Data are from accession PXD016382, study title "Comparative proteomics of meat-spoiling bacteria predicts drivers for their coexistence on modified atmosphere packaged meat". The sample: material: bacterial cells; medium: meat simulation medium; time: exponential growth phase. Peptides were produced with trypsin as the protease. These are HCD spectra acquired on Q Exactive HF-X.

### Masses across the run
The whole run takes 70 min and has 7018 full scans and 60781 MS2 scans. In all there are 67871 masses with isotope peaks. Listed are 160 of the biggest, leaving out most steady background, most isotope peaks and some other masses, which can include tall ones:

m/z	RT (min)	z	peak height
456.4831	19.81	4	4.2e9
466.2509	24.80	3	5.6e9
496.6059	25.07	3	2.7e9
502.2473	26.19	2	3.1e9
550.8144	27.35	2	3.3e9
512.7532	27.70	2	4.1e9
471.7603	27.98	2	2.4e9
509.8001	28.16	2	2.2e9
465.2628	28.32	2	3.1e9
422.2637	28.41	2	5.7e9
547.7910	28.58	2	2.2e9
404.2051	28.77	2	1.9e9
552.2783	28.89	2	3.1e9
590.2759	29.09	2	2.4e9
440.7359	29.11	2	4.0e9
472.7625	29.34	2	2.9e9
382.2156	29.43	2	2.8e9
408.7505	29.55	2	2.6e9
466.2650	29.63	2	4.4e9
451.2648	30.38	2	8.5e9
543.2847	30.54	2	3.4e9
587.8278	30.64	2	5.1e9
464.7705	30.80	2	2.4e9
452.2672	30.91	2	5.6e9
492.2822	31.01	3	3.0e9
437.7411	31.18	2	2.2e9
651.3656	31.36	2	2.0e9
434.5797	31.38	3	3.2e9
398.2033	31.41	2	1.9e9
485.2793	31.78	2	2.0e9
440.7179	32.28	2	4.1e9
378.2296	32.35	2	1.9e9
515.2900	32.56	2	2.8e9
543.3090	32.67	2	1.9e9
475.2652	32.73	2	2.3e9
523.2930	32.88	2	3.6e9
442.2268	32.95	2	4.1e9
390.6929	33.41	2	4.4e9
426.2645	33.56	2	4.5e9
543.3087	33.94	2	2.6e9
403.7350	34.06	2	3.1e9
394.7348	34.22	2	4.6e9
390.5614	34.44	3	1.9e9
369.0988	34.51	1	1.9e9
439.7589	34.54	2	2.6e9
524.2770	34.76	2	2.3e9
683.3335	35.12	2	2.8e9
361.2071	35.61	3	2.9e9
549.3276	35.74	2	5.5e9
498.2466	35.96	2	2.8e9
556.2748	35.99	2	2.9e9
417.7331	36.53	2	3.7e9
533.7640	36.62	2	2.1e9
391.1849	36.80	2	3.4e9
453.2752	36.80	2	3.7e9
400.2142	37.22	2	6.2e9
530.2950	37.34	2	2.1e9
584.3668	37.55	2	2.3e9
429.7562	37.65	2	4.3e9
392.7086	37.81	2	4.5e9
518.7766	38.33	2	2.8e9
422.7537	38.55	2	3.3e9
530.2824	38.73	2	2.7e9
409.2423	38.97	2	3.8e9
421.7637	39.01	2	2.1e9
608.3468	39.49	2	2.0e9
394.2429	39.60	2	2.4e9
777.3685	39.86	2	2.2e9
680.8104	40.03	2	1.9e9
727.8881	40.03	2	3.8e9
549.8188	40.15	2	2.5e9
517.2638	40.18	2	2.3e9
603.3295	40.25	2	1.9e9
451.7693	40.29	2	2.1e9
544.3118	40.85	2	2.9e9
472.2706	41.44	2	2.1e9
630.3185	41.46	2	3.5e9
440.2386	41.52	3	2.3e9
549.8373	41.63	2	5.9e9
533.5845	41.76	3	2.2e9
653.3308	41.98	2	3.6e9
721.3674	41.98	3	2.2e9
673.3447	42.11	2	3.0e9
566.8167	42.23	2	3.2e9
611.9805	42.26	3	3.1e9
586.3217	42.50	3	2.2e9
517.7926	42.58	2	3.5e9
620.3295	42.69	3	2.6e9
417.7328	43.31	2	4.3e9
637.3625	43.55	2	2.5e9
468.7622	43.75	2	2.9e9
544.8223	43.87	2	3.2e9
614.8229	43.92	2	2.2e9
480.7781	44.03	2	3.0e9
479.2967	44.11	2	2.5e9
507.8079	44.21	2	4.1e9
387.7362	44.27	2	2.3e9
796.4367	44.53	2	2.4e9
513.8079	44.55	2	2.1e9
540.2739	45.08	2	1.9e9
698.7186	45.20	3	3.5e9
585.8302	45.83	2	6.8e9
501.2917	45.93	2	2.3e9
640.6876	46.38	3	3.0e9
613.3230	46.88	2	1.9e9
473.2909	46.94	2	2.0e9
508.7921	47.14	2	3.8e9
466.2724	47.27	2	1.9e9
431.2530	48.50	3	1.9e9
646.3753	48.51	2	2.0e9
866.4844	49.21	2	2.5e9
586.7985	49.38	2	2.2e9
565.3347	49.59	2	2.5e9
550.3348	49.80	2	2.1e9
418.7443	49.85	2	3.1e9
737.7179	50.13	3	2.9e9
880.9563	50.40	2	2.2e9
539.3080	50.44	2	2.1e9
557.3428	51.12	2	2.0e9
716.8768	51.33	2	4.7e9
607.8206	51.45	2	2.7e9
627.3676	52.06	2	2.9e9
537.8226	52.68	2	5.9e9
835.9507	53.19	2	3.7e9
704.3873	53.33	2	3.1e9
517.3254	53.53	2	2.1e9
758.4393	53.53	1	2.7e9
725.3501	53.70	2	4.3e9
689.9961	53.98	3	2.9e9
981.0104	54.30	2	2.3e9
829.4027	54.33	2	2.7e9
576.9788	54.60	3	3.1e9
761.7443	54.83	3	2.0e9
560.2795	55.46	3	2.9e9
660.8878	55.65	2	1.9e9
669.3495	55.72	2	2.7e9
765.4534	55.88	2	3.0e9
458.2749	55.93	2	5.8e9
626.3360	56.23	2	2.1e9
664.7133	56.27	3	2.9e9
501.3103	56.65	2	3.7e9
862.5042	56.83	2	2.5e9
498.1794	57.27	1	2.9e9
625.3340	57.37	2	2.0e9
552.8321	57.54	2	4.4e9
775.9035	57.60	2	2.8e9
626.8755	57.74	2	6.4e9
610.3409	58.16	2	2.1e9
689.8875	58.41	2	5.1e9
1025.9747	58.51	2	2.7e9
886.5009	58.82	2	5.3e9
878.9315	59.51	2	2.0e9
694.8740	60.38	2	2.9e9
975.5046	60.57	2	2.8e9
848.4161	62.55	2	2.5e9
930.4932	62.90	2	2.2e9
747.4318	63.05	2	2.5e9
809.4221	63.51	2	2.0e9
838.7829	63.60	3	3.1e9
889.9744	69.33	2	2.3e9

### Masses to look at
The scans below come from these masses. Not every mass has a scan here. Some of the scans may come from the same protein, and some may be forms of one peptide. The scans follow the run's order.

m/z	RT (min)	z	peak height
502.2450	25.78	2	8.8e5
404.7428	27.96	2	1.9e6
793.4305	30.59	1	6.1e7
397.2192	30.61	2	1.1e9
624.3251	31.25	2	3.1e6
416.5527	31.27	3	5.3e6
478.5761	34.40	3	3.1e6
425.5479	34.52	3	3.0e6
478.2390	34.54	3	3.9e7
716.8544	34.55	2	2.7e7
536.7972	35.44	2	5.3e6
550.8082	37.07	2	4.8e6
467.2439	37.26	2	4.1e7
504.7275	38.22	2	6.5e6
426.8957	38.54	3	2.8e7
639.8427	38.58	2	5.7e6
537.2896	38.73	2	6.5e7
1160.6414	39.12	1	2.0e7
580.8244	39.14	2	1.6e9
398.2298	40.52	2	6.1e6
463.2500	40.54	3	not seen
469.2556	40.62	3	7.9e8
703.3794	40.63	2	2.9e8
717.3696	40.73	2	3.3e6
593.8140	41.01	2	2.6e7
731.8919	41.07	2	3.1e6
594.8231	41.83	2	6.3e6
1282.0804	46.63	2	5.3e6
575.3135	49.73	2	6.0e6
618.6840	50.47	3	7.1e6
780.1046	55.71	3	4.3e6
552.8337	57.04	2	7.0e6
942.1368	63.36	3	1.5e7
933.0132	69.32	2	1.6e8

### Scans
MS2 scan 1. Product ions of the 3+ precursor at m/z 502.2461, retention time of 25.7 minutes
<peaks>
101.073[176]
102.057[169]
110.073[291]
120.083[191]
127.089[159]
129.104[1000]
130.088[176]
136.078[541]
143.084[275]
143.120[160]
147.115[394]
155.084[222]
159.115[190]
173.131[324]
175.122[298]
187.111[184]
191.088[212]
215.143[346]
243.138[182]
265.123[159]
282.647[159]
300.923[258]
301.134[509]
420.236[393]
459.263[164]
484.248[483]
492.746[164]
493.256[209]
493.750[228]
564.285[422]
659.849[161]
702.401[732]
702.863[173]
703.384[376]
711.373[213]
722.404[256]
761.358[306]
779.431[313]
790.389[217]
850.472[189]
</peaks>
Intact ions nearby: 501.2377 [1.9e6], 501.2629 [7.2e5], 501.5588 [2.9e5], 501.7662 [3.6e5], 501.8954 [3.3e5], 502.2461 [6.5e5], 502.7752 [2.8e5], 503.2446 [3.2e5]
Hits: no confident match

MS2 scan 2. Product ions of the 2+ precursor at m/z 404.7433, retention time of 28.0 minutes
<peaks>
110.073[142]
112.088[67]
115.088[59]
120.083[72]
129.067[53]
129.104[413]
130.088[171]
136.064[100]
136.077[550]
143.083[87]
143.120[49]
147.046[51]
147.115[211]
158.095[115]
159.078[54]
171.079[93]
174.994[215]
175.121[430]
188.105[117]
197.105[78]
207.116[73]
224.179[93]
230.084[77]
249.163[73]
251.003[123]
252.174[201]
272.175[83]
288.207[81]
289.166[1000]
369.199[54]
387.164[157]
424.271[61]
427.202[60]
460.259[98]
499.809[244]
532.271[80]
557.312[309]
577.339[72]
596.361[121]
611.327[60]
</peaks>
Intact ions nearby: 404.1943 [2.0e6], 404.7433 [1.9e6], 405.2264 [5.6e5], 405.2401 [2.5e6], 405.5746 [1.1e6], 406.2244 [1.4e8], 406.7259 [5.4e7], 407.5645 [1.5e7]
Hits: no peptide assigned

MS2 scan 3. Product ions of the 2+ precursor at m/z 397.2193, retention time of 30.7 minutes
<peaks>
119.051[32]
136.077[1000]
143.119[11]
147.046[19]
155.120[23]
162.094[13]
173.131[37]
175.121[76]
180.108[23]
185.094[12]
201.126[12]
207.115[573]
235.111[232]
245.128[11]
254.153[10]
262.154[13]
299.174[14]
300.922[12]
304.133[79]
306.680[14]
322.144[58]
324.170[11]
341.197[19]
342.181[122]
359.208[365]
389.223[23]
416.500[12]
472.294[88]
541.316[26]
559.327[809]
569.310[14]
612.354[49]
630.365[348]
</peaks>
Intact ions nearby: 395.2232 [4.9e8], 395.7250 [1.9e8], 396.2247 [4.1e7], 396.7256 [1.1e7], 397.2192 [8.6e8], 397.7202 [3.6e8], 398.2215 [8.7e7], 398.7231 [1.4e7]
Hits:
  YASLPSR - high
Ion assignments:
* 175.12 = y1
* 262.15 = y2
* 359.21 = y3
* 472.29 = y4
* 559.33 = y5
* 630.37 = y6
* 235.11 = b2
* 322.14 = b3
* 245.13 = y2-NH3
* 341.20 = y3-H2O
* 342.18 = y3-NH3
* 541.32 = y5-H2O
* 612.35 = y6-H2O
* 306.68 = y6-H2O++
* 304.13 = b3-H2O
* 207.12 = a2
* 173.13 = internal SL-CO
* 185.09 = internal PS
* 201.13 = internal SL
* 136.08 = imm. Y

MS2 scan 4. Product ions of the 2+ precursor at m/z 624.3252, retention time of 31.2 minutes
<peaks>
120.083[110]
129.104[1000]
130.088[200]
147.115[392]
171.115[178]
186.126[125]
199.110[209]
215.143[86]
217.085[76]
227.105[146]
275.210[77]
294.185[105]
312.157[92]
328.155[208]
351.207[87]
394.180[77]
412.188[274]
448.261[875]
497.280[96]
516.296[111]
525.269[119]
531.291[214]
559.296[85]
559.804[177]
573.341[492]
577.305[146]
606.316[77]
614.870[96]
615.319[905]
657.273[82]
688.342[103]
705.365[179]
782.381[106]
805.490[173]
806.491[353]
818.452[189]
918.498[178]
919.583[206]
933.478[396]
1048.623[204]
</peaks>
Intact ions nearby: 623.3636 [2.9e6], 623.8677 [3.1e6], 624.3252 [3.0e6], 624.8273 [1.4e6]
Hits:
  EGKDIQEPGFK - high
Ion assignments:
* 147.12 = y1
* 294.19 = y2
* 351.21 = y3
* 448.26 = y4
* 577.31 = y5
* 705.37 = y6
* 818.45 = y7
* 933.48 = y8
* 531.29 = y9++
* 559.80 = y10++
* 129.10 = y1-H2O
* 130.09 = y1-NH3
* 559.30 = y5-H2O
* 688.34 = y6-NH3
* 412.19 = b4-H2O
* 525.27 = b5-H2O
* 782.38 = b7-H2O
* 615.32 = prec-H2O++
* 186.13 = internal GK
* 199.11 = internal EP-CO
* 227.11 = internal EP
* 120.08 = imm. F

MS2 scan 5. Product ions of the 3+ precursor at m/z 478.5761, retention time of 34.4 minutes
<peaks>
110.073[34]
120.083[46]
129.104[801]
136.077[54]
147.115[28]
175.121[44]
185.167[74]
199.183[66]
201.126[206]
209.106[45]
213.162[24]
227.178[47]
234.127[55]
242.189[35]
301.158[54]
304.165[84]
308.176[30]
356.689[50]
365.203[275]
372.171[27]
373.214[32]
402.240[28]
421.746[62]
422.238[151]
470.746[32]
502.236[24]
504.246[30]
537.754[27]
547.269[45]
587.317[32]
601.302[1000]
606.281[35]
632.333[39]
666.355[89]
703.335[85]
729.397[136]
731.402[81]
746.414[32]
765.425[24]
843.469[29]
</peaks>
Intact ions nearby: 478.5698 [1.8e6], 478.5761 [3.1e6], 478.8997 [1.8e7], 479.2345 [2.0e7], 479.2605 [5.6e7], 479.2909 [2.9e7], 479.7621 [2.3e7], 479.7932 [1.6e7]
Hits:
  ASPSSFASSDAHLR selected as M+1 - very low
Ion assignments:
* 175.12 = y1
* 110.07 = imm. H
* 120.08 = imm. F

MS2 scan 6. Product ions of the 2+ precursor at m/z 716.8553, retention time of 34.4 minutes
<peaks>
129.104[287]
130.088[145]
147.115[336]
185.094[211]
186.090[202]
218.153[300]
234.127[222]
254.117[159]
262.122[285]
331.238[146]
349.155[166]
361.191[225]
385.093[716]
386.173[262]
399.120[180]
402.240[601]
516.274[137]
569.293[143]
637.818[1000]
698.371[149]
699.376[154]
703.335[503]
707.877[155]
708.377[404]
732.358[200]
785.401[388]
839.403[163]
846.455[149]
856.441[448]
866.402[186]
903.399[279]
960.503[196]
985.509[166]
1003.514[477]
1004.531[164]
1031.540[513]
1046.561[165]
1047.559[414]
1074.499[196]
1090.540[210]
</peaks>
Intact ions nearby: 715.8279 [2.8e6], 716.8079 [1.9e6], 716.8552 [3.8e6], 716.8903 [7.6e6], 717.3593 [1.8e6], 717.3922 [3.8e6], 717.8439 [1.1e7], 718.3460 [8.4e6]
Hits:
  ASPSSFASSDAHLR - fairly high
Ion assignments:
* 698.37 = y6
* 785.40 = y7
* 856.44 = y8
* 1003.51 = y9
* 1090.54 = y10
* 637.82 = y12++
* 839.40 = y8-NH3
* 985.51 = y9-H2O
Probably co-isolated: RFNEVTVNAPSAK, charge 2, m/z 716.89; its peaks: y1 147.12, y2 218.15, y4 402.24, b7 846.46, b8 960.50, b9 1031.54

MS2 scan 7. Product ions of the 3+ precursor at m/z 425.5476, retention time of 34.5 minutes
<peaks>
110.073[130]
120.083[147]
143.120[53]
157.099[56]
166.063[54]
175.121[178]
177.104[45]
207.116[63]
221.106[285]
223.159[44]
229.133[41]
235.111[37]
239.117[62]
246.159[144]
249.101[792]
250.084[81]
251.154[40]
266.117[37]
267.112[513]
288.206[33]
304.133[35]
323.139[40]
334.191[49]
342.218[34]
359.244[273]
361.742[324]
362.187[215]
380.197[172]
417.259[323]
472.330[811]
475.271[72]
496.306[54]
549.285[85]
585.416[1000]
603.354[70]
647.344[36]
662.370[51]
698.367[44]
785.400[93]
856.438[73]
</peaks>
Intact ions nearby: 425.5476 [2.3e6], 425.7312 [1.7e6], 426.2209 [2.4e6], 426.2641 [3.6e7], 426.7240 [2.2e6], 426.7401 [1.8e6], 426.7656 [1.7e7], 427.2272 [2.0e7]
Against scan 6, this peptide measures about 158.08 Da lighter. The two peak together, so the shorter may have broken off the longer in the ion source. Recurring here: scan 6's y6, y7 and y8.
Hits:
  PSSFASSDAHLR - fairly high
Ion assignments:
* 175.12 = y1
* 288.21 = y2
* 496.31 = y4
* 698.37 = y6
* 785.40 = y7
* 856.44 = y8
* 157.10 = a2
* 110.07 = imm. H
* 120.08 = imm. F

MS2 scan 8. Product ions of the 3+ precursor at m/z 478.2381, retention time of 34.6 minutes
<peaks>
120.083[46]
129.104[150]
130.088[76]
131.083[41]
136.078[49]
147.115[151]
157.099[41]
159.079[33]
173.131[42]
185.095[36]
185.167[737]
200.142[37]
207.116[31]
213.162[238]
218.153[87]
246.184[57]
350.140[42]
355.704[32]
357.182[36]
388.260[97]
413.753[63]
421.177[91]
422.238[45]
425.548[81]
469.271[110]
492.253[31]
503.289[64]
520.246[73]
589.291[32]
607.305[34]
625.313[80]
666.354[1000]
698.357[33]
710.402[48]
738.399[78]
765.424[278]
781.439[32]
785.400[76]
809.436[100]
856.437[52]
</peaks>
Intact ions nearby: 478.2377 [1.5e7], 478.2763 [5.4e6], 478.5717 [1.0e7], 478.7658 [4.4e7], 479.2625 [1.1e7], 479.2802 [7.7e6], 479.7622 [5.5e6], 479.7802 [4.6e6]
Hits:
  ASPSSFASSDAHLR - fairly high
Ion assignments:
* 785.40 = y7
* 856.44 = y8
* 589.29 = y11++
* 425.55 = y12+++
* 159.08 = b2
* 131.08 = a2
* 120.08 = imm. F

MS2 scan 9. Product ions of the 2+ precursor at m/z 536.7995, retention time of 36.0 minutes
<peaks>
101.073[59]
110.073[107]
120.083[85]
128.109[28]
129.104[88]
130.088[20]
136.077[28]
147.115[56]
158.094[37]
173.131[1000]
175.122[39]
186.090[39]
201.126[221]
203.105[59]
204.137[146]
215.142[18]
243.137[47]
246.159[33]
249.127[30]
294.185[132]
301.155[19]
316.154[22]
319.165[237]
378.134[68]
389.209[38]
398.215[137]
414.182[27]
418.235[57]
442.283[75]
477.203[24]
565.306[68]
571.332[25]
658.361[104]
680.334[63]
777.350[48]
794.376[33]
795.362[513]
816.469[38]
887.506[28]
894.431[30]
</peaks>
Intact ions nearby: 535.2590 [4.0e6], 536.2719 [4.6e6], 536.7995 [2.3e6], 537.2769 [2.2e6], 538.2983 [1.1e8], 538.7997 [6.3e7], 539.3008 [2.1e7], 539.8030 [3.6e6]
Hits:
  NAASAVVVDAR - fairly high
Ion assignments:
* 175.12 = y1
* 246.16 = y2
* 816.47 = y8
* 887.51 = y9
* 186.09 = b2
* 158.09 = a2

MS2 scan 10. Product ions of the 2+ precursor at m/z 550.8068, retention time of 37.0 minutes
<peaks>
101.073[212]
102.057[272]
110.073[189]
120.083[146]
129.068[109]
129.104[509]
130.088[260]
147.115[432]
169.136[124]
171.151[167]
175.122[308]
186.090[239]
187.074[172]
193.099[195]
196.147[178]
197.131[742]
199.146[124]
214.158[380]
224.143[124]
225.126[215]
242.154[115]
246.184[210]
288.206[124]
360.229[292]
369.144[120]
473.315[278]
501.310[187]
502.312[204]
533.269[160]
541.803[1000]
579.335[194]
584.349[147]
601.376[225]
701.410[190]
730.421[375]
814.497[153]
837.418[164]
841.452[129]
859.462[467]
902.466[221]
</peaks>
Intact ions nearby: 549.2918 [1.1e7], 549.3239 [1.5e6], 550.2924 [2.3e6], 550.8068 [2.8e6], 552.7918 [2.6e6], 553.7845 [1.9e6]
Hits:
  QLEEQLNVK - high
Ion assignments:
* 147.12 = y1
* 246.18 = y2
* 360.23 = y3
* 473.32 = y4
* 601.38 = y5
* 730.42 = y6
* 859.46 = y7
* 242.15 = b2
* 129.10 = y1-H2O
* 130.09 = y1-NH3
* 584.35 = y5-NH3
* 841.45 = y7-H2O
* 224.14 = b2-H2O
* 225.13 = b2-NH3
* 837.42 = b7-H2O
* 101.07 = a1
* 214.16 = a2
* 541.80 = prec-H2O++
* 102.06 = imm. E

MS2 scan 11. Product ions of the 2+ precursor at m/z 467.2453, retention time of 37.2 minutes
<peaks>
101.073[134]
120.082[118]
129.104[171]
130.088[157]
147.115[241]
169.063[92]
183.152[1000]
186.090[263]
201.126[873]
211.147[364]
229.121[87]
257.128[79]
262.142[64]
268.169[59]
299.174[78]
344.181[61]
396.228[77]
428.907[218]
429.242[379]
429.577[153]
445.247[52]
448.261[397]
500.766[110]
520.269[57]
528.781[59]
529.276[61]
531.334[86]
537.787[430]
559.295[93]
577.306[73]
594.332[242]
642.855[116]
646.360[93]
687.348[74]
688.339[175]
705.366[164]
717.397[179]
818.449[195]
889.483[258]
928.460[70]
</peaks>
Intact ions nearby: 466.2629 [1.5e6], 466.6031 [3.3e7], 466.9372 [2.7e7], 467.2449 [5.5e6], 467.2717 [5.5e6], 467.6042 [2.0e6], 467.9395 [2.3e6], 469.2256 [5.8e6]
Relative to scan 4, the neutral mass is about 314.16 Da lighter. The peaks in common include that scan's y1, y4, y5, y6 and y7.
Hits:
  DIQEPGFK - high
Ion assignments:
* 147.12 = y1
* 448.26 = y4
* 577.31 = y5
* 705.37 = y6
* 818.45 = y7
* 229.12 = b2
* 129.10 = y1-H2O
* 130.09 = y1-NH3
* 559.30 = y5-H2O
* 688.34 = y6-NH3
* 344.18 = y6-H2O++
* 201.13 = a2
* 101.07 = imm. Q
* 120.08 = imm. F
Probably co-isolated: LPIGQATADRIDK, charge 3, m/z 466.60; its peaks: b2 211.15, y2 262.14, y4 531.33, y5 646.36, y6 717.40, y8 889.48

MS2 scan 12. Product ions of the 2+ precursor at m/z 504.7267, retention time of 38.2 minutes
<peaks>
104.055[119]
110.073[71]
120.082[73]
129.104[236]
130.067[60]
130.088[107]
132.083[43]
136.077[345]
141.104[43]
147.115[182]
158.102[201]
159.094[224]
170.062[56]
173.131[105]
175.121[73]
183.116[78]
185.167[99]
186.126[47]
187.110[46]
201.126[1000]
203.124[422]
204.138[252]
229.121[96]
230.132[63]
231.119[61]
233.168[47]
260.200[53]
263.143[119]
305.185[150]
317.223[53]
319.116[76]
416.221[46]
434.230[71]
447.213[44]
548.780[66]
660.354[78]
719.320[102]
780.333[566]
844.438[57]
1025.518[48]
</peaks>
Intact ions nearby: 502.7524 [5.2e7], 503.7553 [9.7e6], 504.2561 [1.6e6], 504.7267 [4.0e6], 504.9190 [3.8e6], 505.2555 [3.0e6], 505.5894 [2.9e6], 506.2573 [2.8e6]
Hits: unassigned

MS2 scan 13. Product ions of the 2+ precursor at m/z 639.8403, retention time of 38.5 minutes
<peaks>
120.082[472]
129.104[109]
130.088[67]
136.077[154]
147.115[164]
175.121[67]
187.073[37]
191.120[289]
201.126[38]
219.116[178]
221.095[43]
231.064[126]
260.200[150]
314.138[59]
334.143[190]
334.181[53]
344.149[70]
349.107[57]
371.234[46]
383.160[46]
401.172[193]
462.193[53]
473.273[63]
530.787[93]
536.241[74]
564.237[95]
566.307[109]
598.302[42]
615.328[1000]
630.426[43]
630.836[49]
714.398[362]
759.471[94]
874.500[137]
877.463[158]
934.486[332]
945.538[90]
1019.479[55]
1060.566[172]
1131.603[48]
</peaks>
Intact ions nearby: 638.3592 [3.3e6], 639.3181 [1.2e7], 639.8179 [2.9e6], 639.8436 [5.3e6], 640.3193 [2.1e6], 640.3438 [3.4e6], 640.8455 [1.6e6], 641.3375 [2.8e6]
Hits:
  FADAN[Deamidated]EKLEIK - high
Ion assignments:
* 147.12 = y1
* 260.20 = y2
* 630.43 = y5
* 759.47 = y6
* 874.50 = y7
* 945.54 = y8
* 473.27 = y8++
* 1060.57 = y9
* 530.79 = y9++
* 1131.60 = y10
* 566.31 = y10++
* 219.12 = b2
* 334.14 = b3
* 1019.48 = b9
* 129.10 = y1-H2O
* 130.09 = y1-NH3
* 371.23 = y3-H2O
* 191.12 = a2
* 630.84 = prec-H2O++
* 187.07 = internal AD
* 120.08 = imm. F

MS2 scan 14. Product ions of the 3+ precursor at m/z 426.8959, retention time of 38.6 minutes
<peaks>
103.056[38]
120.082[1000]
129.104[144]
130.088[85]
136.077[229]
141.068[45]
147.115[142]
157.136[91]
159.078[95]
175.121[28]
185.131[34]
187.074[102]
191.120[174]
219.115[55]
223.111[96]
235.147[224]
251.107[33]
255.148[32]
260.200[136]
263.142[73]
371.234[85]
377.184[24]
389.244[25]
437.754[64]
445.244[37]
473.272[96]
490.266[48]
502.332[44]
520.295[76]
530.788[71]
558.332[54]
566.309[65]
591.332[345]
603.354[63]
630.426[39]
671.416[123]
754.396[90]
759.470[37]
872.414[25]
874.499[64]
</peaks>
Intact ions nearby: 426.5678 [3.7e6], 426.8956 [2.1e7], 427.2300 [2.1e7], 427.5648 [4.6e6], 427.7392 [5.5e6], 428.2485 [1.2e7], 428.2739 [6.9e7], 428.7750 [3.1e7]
Same neutral mass as scan 13, in a different charge state and at about the same time. Recurring here: that scan's y1, y2, y5, y6, y7, y8++, y9++ and y10++.
Hits:
  FADAN[Deamidated]EKLEIK - high
Ion assignments:
* 147.12 = y1
* 260.20 = y2
* 389.24 = y3
* 502.33 = y4
* 630.43 = y5
* 759.47 = y6
* 874.50 = y7
* 437.75 = y7++
* 473.27 = y8++
* 530.79 = y9++
* 566.31 = y10++
* 219.12 = b2
* 129.10 = y1-H2O
* 130.09 = y1-NH3
* 371.23 = y3-H2O
* 191.12 = a2
* 159.08 = internal AD-CO
* 187.07 = internal AD
* 120.08 = imm. F

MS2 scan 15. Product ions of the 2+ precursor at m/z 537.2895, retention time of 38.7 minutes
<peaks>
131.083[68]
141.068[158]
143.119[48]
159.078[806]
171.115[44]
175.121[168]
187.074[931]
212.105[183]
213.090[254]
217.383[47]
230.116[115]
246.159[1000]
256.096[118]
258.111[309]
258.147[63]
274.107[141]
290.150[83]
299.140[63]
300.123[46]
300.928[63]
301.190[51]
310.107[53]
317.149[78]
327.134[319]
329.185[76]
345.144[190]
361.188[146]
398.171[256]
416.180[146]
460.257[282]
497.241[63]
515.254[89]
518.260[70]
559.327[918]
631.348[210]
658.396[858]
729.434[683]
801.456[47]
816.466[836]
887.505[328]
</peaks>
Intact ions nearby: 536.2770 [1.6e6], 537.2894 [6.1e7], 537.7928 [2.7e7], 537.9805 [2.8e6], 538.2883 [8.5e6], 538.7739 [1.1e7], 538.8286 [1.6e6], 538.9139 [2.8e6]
Relative to scan 9, the neutral mass is about 0.98 Da heavier. Shared peaks include that scan's y1, y2, y8 and y9. Moved by the same mass: that scan's b2 to 187.07.
Hits:
  N[Deamidated]AASAVVVDAR - high
Ion assignments:
* 175.12 = y1
* 246.16 = y2
* 361.19 = y3
* 460.26 = y4
* 559.33 = y5
* 658.40 = y6
* 729.43 = y7
* 816.47 = y8
* 887.51 = y9
* 187.07 = b2
* 258.11 = b3
* 345.14 = b4
* 416.18 = b5
* 515.25 = b6
* 327.13 = b4-H2O
* 398.17 = b5-H2O
* 497.24 = b6-H2O
* 159.08 = a2
* 230.12 = a3
* 317.15 = a4
* 143.12 = internal AV-CO
* 171.12 = internal AV
* 258.15 = internal SAV
* 329.19 = internal ASAV

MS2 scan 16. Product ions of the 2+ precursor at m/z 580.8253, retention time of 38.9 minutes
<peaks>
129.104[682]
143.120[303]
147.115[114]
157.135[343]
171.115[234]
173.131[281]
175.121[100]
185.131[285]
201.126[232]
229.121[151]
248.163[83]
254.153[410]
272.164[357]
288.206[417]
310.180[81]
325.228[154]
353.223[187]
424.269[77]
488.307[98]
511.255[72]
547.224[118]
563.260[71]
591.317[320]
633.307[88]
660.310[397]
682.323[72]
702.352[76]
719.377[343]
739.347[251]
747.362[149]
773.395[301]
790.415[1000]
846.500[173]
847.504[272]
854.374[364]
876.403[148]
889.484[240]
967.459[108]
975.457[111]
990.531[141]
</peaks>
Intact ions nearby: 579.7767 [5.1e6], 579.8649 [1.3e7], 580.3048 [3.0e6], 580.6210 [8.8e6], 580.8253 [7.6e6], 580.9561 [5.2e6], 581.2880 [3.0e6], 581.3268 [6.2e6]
Hits:
  GLTVAQSTDLR - high
Ion assignments:
* 175.12 = y1
* 288.21 = y2
* 591.32 = y5
* 719.38 = y6
* 790.42 = y7
* 889.48 = y8
* 990.53 = y9
* 171.12 = b2
* 272.16 = b3
* 702.35 = y6-NH3
* 773.40 = y7-NH3
* 254.15 = b3-H2O
* 353.22 = b4-H2O
* 143.12 = a2
* 173.13 = internal TV-CO
* 201.13 = internal TV
* 229.12 = internal DL
Probably co-isolated: MDKGDIIIDGGNSNYK, charge 3, m/z 580.62; its peaks: y1 147.12, y2 310.18, y4 511.26, b5 547.22, b6 660.31, y6 682.32, y7 739.35, y8 854.37, y9 967.46

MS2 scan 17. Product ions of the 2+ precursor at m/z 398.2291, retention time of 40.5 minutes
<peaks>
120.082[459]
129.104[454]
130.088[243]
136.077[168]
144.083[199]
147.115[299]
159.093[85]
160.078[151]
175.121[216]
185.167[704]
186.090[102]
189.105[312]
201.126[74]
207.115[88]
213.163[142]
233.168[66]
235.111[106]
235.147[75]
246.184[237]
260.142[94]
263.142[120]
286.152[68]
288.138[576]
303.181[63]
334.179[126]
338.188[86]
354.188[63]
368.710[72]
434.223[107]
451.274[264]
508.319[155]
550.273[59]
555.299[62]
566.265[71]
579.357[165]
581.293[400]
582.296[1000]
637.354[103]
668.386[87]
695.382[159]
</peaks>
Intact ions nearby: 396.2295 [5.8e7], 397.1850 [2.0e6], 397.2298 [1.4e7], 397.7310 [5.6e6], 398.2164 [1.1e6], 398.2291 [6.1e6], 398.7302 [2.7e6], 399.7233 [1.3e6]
Hits:
  S[Dehydrated]FAYVVK - fairly high
Ion assignments:
* 147.12 = y1
* 246.18 = y2
* 508.32 = y4
* 579.36 = y5
* 288.14 = b3
* 550.27 = b5
* 129.10 = y1-H2O
* 130.09 = y1-NH3
* 189.11 = a2
* 260.14 = a3
* 334.18 = internal AYV
* 120.08 = imm. F
* 136.08 = imm. Y

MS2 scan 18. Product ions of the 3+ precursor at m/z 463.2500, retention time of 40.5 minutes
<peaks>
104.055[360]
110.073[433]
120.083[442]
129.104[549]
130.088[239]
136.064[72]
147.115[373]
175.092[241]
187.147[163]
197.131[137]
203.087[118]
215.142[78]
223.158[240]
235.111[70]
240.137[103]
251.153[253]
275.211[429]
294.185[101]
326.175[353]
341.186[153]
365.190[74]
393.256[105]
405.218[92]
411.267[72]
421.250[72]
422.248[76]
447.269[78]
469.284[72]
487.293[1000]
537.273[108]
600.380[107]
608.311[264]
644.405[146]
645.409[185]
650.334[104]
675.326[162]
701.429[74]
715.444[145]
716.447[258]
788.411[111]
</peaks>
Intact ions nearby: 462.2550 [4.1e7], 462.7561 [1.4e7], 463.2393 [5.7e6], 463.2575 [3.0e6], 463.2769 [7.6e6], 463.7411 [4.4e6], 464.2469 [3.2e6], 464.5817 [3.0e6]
Hits:
  AQKVEE[Dehydrated]IADQFK - very low
  AQKVE[Dehydrated]EIADQFK - very low
Localization is not certain.
Ion assignments (top candidate):
* 147.12 = y1
* 294.19 = y2
* 422.25 = y3
* 537.27 = y4
* 608.31 = y5
* 129.10 = y1-H2O
* 130.09 = y1-NH3
* 405.22 = y3-NH3
* 120.08 = imm. F

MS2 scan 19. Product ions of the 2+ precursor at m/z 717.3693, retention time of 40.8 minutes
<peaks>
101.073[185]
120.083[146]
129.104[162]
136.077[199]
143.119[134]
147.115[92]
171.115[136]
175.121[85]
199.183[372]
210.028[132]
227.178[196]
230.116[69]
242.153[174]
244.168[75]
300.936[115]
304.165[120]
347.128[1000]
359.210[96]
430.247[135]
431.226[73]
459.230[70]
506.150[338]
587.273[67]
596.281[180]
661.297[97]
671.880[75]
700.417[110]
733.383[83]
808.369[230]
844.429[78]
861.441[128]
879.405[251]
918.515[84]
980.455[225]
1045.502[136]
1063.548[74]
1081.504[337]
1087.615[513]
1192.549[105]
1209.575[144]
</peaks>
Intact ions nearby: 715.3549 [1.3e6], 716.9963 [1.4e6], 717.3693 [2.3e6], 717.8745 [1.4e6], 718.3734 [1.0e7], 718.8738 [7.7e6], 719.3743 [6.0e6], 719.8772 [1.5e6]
Hits:
  AVAFSNDDAIAPSR - fairly high
Ion assignments:
* 175.12 = y1
* 359.21 = y3
* 430.25 = y4
* 844.43 = y8
* 1045.50 = y10
* 171.12 = b2
* 242.15 = b3
* 143.12 = a2
* 120.08 = imm. F

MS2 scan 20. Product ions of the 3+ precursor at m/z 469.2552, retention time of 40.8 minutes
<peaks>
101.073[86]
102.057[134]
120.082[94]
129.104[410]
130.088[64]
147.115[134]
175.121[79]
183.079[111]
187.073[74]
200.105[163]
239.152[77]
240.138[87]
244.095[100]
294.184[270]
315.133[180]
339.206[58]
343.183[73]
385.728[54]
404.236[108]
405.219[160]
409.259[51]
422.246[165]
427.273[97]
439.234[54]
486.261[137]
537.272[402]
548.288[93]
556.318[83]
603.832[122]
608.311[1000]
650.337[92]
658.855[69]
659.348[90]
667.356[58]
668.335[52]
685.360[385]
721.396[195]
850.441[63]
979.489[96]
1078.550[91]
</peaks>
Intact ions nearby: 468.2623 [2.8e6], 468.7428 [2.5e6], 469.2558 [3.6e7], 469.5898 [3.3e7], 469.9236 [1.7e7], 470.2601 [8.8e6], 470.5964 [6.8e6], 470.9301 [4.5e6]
Hits:
  AQKVEEIADQFK - high
Ion assignments:
* 147.12 = y1
* 294.18 = y2
* 422.25 = y3
* 537.27 = y4
* 608.31 = y5
* 721.40 = y6
* 850.44 = y7
* 979.49 = y8
* 1078.55 = y9
* 603.83 = y10++
* 200.11 = b2
* 427.27 = b4
* 556.32 = b5
* 685.36 = b6
* 343.18 = b6++
* 129.10 = y1-H2O
* 130.09 = y1-NH3
* 404.24 = y3-H2O
* 405.22 = y3-NH3
* 658.86 = y11-H2O++
* 659.35 = y11-NH3++
* 183.08 = b2-NH3
* 409.26 = b4-H2O
* 667.36 = b6-H2O
* 668.34 = b6-NH3
* 187.07 = internal AD
* 244.10 = internal DQ
* 315.13 = internal ADQ
* 486.26 = internal KVEE
* 101.07 = imm. Q
* 102.06 = imm. E
* 120.08 = imm. F

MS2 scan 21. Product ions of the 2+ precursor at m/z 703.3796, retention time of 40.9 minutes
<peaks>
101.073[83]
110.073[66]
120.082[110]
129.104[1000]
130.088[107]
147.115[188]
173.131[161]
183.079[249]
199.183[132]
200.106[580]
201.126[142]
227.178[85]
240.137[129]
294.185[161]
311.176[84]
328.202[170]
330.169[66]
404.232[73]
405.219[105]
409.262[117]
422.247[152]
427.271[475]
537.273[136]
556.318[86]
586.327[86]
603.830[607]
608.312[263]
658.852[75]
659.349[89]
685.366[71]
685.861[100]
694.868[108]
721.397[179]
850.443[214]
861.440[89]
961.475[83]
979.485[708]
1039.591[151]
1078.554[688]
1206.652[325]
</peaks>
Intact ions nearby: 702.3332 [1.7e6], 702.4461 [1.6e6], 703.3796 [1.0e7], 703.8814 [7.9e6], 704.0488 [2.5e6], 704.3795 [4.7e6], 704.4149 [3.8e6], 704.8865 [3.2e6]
The same neutral mass as scan 20, in a different charge state and at about the same time. Recurring here: scan 20's y3, y4, y5, y6, y7, y8, y9 and y10++.
Hits:
  AQKVEEIADQFK - high
Ion assignments:
* 147.12 = y1
* 294.19 = y2
* 422.25 = y3
* 537.27 = y4
* 608.31 = y5
* 721.40 = y6
* 850.44 = y7
* 979.49 = y8
* 1078.55 = y9
* 1206.65 = y10
* 603.83 = y10++
* 200.11 = b2
* 328.20 = b3
* 427.27 = b4
* 556.32 = b5
* 685.37 = b6
* 129.10 = y1-H2O
* 130.09 = y1-NH3
* 404.23 = y3-H2O
* 405.22 = y3-NH3
* 961.48 = y8-H2O
* 658.85 = y11-H2O++
* 659.35 = y11-NH3++
* 183.08 = b2-NH3
* 311.18 = b3-NH3
* 409.26 = b4-H2O
* 694.87 = prec-NH3++
* 101.07 = imm. Q
* 120.08 = imm. F

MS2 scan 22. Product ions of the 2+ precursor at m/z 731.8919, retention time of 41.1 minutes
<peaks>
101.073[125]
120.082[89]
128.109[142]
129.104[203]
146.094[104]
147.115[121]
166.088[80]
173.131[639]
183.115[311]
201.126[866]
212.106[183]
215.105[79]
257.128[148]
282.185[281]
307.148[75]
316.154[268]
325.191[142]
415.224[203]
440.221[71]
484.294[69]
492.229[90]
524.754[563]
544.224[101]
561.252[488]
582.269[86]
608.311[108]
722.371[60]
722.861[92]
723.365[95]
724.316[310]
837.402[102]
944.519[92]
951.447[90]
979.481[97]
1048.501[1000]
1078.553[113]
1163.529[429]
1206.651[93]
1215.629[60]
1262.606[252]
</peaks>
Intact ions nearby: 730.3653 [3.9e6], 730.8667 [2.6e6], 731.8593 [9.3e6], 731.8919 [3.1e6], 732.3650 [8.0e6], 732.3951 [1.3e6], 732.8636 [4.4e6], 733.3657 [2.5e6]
Hits:
  [Carbamidomethyl]-AQKVEEIADQFK - very low
Ion assignments:
* 147.12 = y1
* 608.31 = y5
* 979.48 = y8
* 1078.55 = y9
* 1206.65 = y10
* 257.13 = b2
* 484.29 = b4
* 129.10 = y1-H2O
* 101.07 = a1
* 120.08 = imm. F

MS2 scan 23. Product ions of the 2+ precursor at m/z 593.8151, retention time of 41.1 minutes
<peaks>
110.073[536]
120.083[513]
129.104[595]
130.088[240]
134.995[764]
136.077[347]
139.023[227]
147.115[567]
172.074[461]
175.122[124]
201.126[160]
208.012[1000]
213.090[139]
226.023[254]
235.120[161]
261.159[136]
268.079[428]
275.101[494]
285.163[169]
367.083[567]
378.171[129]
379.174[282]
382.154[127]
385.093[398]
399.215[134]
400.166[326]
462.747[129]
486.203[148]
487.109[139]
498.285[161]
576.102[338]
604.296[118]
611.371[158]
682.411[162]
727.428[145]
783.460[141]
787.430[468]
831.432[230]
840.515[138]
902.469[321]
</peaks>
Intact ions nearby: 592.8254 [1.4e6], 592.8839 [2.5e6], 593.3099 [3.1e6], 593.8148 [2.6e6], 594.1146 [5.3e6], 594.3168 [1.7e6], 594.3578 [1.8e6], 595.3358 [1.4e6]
Hits:
  GNIANLDDINK - high
Ion assignments:
* 147.12 = y1
* 261.16 = y2
* 604.30 = y5
* 831.43 = y7
* 902.47 = y8
* 172.07 = b2
* 285.16 = b3
* 129.10 = y1-H2O
* 130.09 = y1-NH3

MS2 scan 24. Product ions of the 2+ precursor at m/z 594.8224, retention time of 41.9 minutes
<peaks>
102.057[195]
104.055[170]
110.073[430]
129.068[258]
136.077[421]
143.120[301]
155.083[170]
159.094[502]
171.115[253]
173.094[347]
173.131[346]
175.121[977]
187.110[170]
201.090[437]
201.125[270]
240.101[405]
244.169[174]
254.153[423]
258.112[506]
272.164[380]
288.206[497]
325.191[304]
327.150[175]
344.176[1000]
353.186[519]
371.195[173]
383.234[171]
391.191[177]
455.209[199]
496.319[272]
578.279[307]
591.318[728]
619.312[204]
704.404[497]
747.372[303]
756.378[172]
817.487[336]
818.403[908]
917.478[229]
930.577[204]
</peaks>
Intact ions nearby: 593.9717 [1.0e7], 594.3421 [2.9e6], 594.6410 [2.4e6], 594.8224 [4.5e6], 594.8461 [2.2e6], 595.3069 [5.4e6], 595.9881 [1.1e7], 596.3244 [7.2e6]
Compared with scan 16, the neutral mass is about 27.99 Da heavier. The peaks in common include that scan's b2, b3, y1 and y2. Shifted by that mass: that scan's y5 to 619.31, y6 to 747.37, y7 to 818.40, y8 to 917.48.
Hits:
  GLTVAQS[Formyl]TDLR - low
  GLTVAQST[Formyl]DLR - very low
Localization is not certain.
Ion assignments (top candidate):
* 175.12 = y1
* 288.21 = y2
* 619.31 = y5
* 747.37 = y6
* 818.40 = y7
* 917.48 = y8
* 171.12 = b2
* 272.16 = b3
* 254.15 = b3-H2O
* 143.12 = a2
* 244.17 = a3

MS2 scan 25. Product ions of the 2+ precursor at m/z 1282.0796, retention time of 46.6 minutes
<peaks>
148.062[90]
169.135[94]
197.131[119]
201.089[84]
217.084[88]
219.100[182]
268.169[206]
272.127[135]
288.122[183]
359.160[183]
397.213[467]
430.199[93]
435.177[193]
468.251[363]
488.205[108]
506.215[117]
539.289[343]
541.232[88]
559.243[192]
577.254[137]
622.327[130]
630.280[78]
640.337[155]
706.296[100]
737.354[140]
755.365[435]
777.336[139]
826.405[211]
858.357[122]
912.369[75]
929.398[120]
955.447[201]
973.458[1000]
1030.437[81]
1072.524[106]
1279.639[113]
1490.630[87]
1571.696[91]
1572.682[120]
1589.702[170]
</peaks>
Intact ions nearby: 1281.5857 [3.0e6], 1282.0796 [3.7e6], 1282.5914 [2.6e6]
Hits:
  LEEENGGEATTTEEVPVAEAATDAE selected as M+1 - high
Ion assignments:
* 148.06 = y1
* 219.10 = y2
* 435.18 = y4
* 506.22 = y5
* 577.25 = y6
* 706.30 = y7
* 777.34 = y8
* 973.46 = y10
* 1072.52 = y11
* 858.36 = b8
* 929.40 = b9
* 1030.44 = b10
* 1490.63 = b14
* 1589.70 = b15
* 201.09 = y2-H2O
* 488.21 = y5-H2O
* 559.24 = y6-H2O
* 955.45 = y10-H2O
* 912.37 = b9-NH3
* 1571.70 = b15-H2O
* 1572.68 = b15-NH3
* 169.14 = internal VP-CO
* 197.13 = internal VP
* 217.08 = internal TD
* 268.17 = internal PVA
* 272.13 = internal AEA
* 288.12 = internal ATD
* 359.16 = internal GEAT
* 397.21 = internal PVAE
* 468.25 = internal PVAEA
* 539.29 = internal PVAEAA

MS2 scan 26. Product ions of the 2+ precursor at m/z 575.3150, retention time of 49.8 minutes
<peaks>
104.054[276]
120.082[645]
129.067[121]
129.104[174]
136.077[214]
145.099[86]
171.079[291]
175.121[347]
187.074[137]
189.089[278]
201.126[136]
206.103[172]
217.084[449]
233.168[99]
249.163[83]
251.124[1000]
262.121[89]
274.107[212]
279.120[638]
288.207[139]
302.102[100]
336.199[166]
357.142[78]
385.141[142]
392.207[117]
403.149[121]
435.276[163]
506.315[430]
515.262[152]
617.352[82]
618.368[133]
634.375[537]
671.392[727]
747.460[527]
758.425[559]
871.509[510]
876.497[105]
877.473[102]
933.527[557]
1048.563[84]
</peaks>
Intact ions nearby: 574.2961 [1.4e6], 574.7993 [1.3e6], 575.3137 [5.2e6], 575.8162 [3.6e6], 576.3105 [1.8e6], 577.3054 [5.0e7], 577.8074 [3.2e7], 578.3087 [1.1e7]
Hits:
  MFLSPTLNAR - fairly high
Ion assignments:
* 175.12 = y1
* 671.39 = y6
* 336.20 = y6++
* 758.43 = y7
* 871.51 = y8
* 279.12 = b2
* 392.21 = b3
* 251.12 = a2
* 201.13 = internal LS
* 104.05 = imm. M
* 120.08 = imm. F

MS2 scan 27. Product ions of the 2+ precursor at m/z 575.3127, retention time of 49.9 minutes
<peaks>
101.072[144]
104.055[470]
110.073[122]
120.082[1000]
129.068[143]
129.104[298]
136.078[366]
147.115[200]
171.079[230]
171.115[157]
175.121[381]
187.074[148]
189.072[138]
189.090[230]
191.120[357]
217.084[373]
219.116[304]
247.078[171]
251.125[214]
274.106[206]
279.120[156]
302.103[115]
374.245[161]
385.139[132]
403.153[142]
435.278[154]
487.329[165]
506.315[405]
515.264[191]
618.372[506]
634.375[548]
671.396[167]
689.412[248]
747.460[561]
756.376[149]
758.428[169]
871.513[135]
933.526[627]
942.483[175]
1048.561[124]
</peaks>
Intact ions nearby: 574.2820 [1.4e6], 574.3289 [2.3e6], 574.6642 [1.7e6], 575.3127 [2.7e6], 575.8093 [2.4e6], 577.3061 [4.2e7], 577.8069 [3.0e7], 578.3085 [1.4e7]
The same precursor as scan 26 and at about the same time. Shared peaks include that scan's b2, y1, y6, y7 and y8.
Hits:
  MFLSPTLNAR - fairly high
Ion assignments:
* 175.12 = y1
* 671.40 = y6
* 758.43 = y7
* 871.51 = y8
* 279.12 = b2
* 251.13 = a2
* 104.06 = imm. M
* 120.08 = imm. F

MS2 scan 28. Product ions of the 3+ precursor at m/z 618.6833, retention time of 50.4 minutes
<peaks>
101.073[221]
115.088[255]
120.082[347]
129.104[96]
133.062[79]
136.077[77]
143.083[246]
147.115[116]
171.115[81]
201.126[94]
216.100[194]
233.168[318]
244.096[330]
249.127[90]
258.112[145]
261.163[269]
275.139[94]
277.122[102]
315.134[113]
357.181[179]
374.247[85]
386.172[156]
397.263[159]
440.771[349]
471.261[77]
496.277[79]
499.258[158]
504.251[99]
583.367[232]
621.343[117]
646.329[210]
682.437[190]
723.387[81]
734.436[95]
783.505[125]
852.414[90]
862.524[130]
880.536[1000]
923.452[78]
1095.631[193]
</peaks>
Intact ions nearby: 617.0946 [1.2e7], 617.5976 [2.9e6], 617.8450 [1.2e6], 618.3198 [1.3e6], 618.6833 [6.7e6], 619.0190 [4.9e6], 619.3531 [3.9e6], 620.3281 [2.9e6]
Hits:
  AADQLFISQPTVSVHIK - high
Ion assignments:
* 147.12 = y1
* 397.26 = y3
* 583.37 = y5
* 682.44 = y6
* 880.54 = y8
* 440.77 = y8++
* 1095.63 = y10
* 143.08 = b2
* 258.11 = b3
* 386.17 = b4
* 499.26 = b5
* 646.33 = b6
* 129.10 = y1-H2O
* 862.52 = y8-H2O
* 115.09 = a2
* 471.26 = a5
* 201.13 = internal IS
* 216.10 = internal SQ
* 233.17 = internal LF-CO
* 244.10 = internal DQ
* 261.16 = internal LF
* 315.13 = internal ADQ
* 357.18 = internal DQL
* 374.25 = internal LFI
* 504.25 = internal DQLF
* 621.34 = internal PTVSVH
* 101.07 = imm. Q
* 120.08 = imm. F

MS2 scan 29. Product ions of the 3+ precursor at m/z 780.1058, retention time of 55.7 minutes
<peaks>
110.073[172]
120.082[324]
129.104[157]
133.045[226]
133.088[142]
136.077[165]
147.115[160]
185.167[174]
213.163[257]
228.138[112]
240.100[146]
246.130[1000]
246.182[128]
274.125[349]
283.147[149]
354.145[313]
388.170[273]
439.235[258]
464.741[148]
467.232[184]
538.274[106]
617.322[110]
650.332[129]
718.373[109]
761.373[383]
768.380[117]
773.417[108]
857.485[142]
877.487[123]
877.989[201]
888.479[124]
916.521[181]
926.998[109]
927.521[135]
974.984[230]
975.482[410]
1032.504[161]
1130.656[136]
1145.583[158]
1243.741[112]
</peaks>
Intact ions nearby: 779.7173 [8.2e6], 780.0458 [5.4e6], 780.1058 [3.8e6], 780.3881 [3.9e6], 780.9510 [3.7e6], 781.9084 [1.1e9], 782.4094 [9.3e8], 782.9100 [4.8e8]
Hits:
  QQNIVPEHFLTITNNDIIVK selected as M+2 - fairly high
Ion assignments:
* 147.12 = y1
* 246.18 = y2
* 916.52 = y8
* 1130.66 = y10
* 1243.74 = y11
* 877.49 = y15++
* 129.10 = y1-H2O
* 240.10 = b2-NH3
* 354.15 = b3-NH3
* 467.23 = b4-NH3
* 464.74 = b8-H2O++
* 538.27 = b9-H2O++
* 110.07 = imm. H
* 120.08 = imm. F
* 877.99 = y15++ iso1

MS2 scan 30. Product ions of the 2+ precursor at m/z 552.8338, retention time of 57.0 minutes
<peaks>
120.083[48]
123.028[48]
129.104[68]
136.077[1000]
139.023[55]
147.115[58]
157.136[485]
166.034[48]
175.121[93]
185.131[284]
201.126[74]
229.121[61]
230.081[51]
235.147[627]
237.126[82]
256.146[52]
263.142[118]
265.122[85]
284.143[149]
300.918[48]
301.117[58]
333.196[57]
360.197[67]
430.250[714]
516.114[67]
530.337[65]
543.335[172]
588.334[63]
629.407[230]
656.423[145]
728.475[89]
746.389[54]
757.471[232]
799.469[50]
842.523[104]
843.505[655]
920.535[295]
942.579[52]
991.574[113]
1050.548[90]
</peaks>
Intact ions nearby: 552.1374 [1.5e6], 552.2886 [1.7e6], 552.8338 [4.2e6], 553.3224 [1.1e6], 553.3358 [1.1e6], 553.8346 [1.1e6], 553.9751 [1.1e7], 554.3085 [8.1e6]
Hits:
  LAYTILPWK - high
Ion assignments:
* 147.12 = y1
* 333.20 = y2
* 430.25 = y3
* 543.34 = y4
* 656.42 = y5
* 757.47 = y6
* 920.54 = y7
* 991.57 = y8
* 185.13 = b2
* 129.10 = y1-H2O
* 157.14 = a2
* 237.13 = internal YT-CO
* 256.15 = internal PW-CO
* 265.12 = internal YT
* 284.14 = internal PW
* 136.08 = imm. Y
Probably co-isolated: YVNVVELLR, charge 2, m/z 552.83; its peaks: y1 175.12, b2 263.14, y4 530.34, y5 629.41, y6 728.48, y7 842.52

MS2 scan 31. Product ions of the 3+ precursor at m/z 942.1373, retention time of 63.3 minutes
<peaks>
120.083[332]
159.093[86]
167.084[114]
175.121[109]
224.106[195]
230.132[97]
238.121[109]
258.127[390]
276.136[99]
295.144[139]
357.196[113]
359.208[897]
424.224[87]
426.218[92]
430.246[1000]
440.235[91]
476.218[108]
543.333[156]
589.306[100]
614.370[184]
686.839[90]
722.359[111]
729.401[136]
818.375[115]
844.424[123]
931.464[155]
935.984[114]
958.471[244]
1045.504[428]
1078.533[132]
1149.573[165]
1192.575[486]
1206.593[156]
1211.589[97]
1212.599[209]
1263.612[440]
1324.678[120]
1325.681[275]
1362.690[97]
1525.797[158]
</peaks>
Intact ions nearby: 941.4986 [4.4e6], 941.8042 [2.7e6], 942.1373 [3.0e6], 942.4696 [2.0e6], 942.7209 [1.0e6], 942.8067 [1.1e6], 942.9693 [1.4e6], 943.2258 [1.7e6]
Hits:
  AGFAELNDIFAGPSAVAFSNDDAIAPSR selected as M+1 - high
Ion assignments:
* 175.12 = y1
* 359.21 = y3
* 430.25 = y4
* 543.33 = y5
* 614.37 = y6
* 729.40 = y7
* 844.42 = y8
* 958.47 = y9
* 1045.50 = y10
* 1192.58 = y11
* 1263.61 = y12
* 1362.69 = y13
* 276.14 = b3
* 476.22 = b5
* 589.31 = b6
* 818.38 = b8
* 931.46 = b9
* 1078.53 = b10
* 1149.57 = b11
* 1206.59 = b12
* 258.13 = b3-H2O
* 120.08 = imm. F

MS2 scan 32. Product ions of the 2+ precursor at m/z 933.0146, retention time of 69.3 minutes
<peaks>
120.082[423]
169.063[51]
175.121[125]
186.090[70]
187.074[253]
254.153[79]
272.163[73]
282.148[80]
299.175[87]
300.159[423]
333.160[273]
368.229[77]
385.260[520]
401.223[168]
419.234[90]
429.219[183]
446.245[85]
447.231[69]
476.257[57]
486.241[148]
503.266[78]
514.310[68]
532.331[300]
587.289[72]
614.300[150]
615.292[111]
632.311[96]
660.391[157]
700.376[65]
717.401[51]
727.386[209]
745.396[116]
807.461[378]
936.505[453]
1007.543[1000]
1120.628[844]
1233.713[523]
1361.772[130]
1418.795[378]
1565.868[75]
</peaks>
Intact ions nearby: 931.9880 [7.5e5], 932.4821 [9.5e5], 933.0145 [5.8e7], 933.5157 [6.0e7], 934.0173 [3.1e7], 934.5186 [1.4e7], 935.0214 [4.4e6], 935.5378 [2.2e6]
Hits:
  EGLFGQLLAEFQFPIR - high
Ion assignments:
* 175.12 = y1
* 385.26 = y3
* 532.33 = y4
* 660.39 = y5
* 807.46 = y6
* 936.51 = y7
* 1007.54 = y8
* 1120.63 = y9
* 1233.71 = y10
* 1361.77 = y11
* 1418.80 = y12
* 1565.87 = y13
* 187.07 = b2
* 300.16 = b3
* 447.23 = b4
* 632.31 = b6
* 745.40 = b7
* 368.23 = y3-NH3
* 169.06 = b2-H2O
* 282.15 = b3-H2O
* 429.22 = b4-H2O
* 486.24 = b5-H2O
* 614.30 = b6-H2O
* 727.39 = b7-H2O
* 272.16 = a3
* 419.23 = a4
* 717.40 = a7
* 186.09 = internal GQ
* 299.18 = internal GQL
* 333.16 = internal FGQ
* 446.25 = internal LFGQ
* 120.08 = imm. F

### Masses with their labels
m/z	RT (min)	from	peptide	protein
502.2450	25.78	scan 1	no label	-
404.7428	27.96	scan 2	no label	-
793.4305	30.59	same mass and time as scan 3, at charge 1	YASLPSR	rplJ
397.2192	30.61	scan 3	YASLPSR	rplJ
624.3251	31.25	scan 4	EGKDIQEPGFK	Amino acid permease (A0AB35G0R5)
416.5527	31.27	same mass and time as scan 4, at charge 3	EGKDIQEPGFK	Amino acid permease (A0AB35G0R5)
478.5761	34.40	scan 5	ASPSSFASSDAHLR selected as M+1 (only a guess)	Amino acid permease (A0AB35G0R5), if the peptide is right
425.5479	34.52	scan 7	PSSFASSDAHLR	Amino acid permease (A0AB35G0R5)
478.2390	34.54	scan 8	ASPSSFASSDAHLR	Amino acid permease (A0AB35G0R5)
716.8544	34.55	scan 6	ASPSSFASSDAHLR	Amino acid permease (A0AB35G0R5)
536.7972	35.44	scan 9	NAASAVVVDAR	rplJ
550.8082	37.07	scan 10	QLEEQLNVK	LysR family transcriptional regulator (A0AB35FZ73)
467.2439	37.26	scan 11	DIQEPGFK	Amino acid permease (A0AB35G0R5)
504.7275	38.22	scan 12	no label	-
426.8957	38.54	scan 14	FADAN[Deamidated]EKLEIK	rplJ
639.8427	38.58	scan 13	FADAN[Deamidated]EKLEIK	rplJ
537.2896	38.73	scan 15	N[Deamidated]AASAVVVDAR	rplJ
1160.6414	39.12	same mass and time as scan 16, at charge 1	GLTVAQSTDLR	rplJ
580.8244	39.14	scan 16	GLTVAQSTDLR	rplJ
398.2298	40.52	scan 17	S[Dehydrated]FAYVVK	rplJ
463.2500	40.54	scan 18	AQKVEE[Dehydrated]IADQFK (only a guess)	rplJ, if the peptide is right
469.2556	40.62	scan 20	AQKVEEIADQFK	rplJ
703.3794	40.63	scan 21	AQKVEEIADQFK	rplJ
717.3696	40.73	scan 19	AVAFSNDDAIAPSR	rplJ
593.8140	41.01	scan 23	GNIANLDDINK	rplJ
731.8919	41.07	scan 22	[Carbamidomethyl]-AQKVEEIADQFK (only a guess)	rplJ, if the peptide is right
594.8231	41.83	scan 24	GLTVAQS[Formyl]TDLR (site uncertain)	rplJ
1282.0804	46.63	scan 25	LEEENGGEATTTEEVPVAEAATDAE selected as M+1	rplJ
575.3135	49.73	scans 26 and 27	MFLSPTLNAR	LysR family transcriptional regulator (A0AB35FZ73)
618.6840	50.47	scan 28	AADQLFISQPTVSVHIK	LysR family transcriptional regulator (A0AB35FZ73)
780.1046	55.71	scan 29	QQNIVPEHFLTITNNDIIVK selected as M+2	LysR family transcriptional regulator (A0AB35FZ73)
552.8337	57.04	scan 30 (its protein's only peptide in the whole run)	LAYTILPWK	Aquaporin family protein (A0AB35FYU6) (rests on one peptide)
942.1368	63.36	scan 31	AGFAELNDIFAGPSAVAFSNDDAIAPSR selected as M+1	rplJ
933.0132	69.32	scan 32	EGLFGQLLAEFQFPIR	rplJ

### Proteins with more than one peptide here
- Scans 3, 9, 13, 14, 15, 16, 17, 19, 20, 21, 23, 24, 25, 31 and 32: 11 peptides of Large ribosomal subunit protein uL10 (rplJ, A0AB35G161). These scans cover residues 10-43, 68-95, 100-110, 116-156 and 162-186 of its 186 residues. Scans 18 and 22 may belong here too.
- Scans 4, 6, 7, 8 and 11: 4 peptides of Amino acid permease (KII88_07015, A0AB35G0R5). These scans cover residues 14-27 and 412-422 of its 476 residues. Scan 5 may belong here too.
- Scans 10, 26, 27, 28 and 29: 4 peptides of LysR family transcriptional regulator (KII88_05185, A0AB35FZ73). These scans cover residues 20-45, 53-62 and 196-215 of its 276 residues.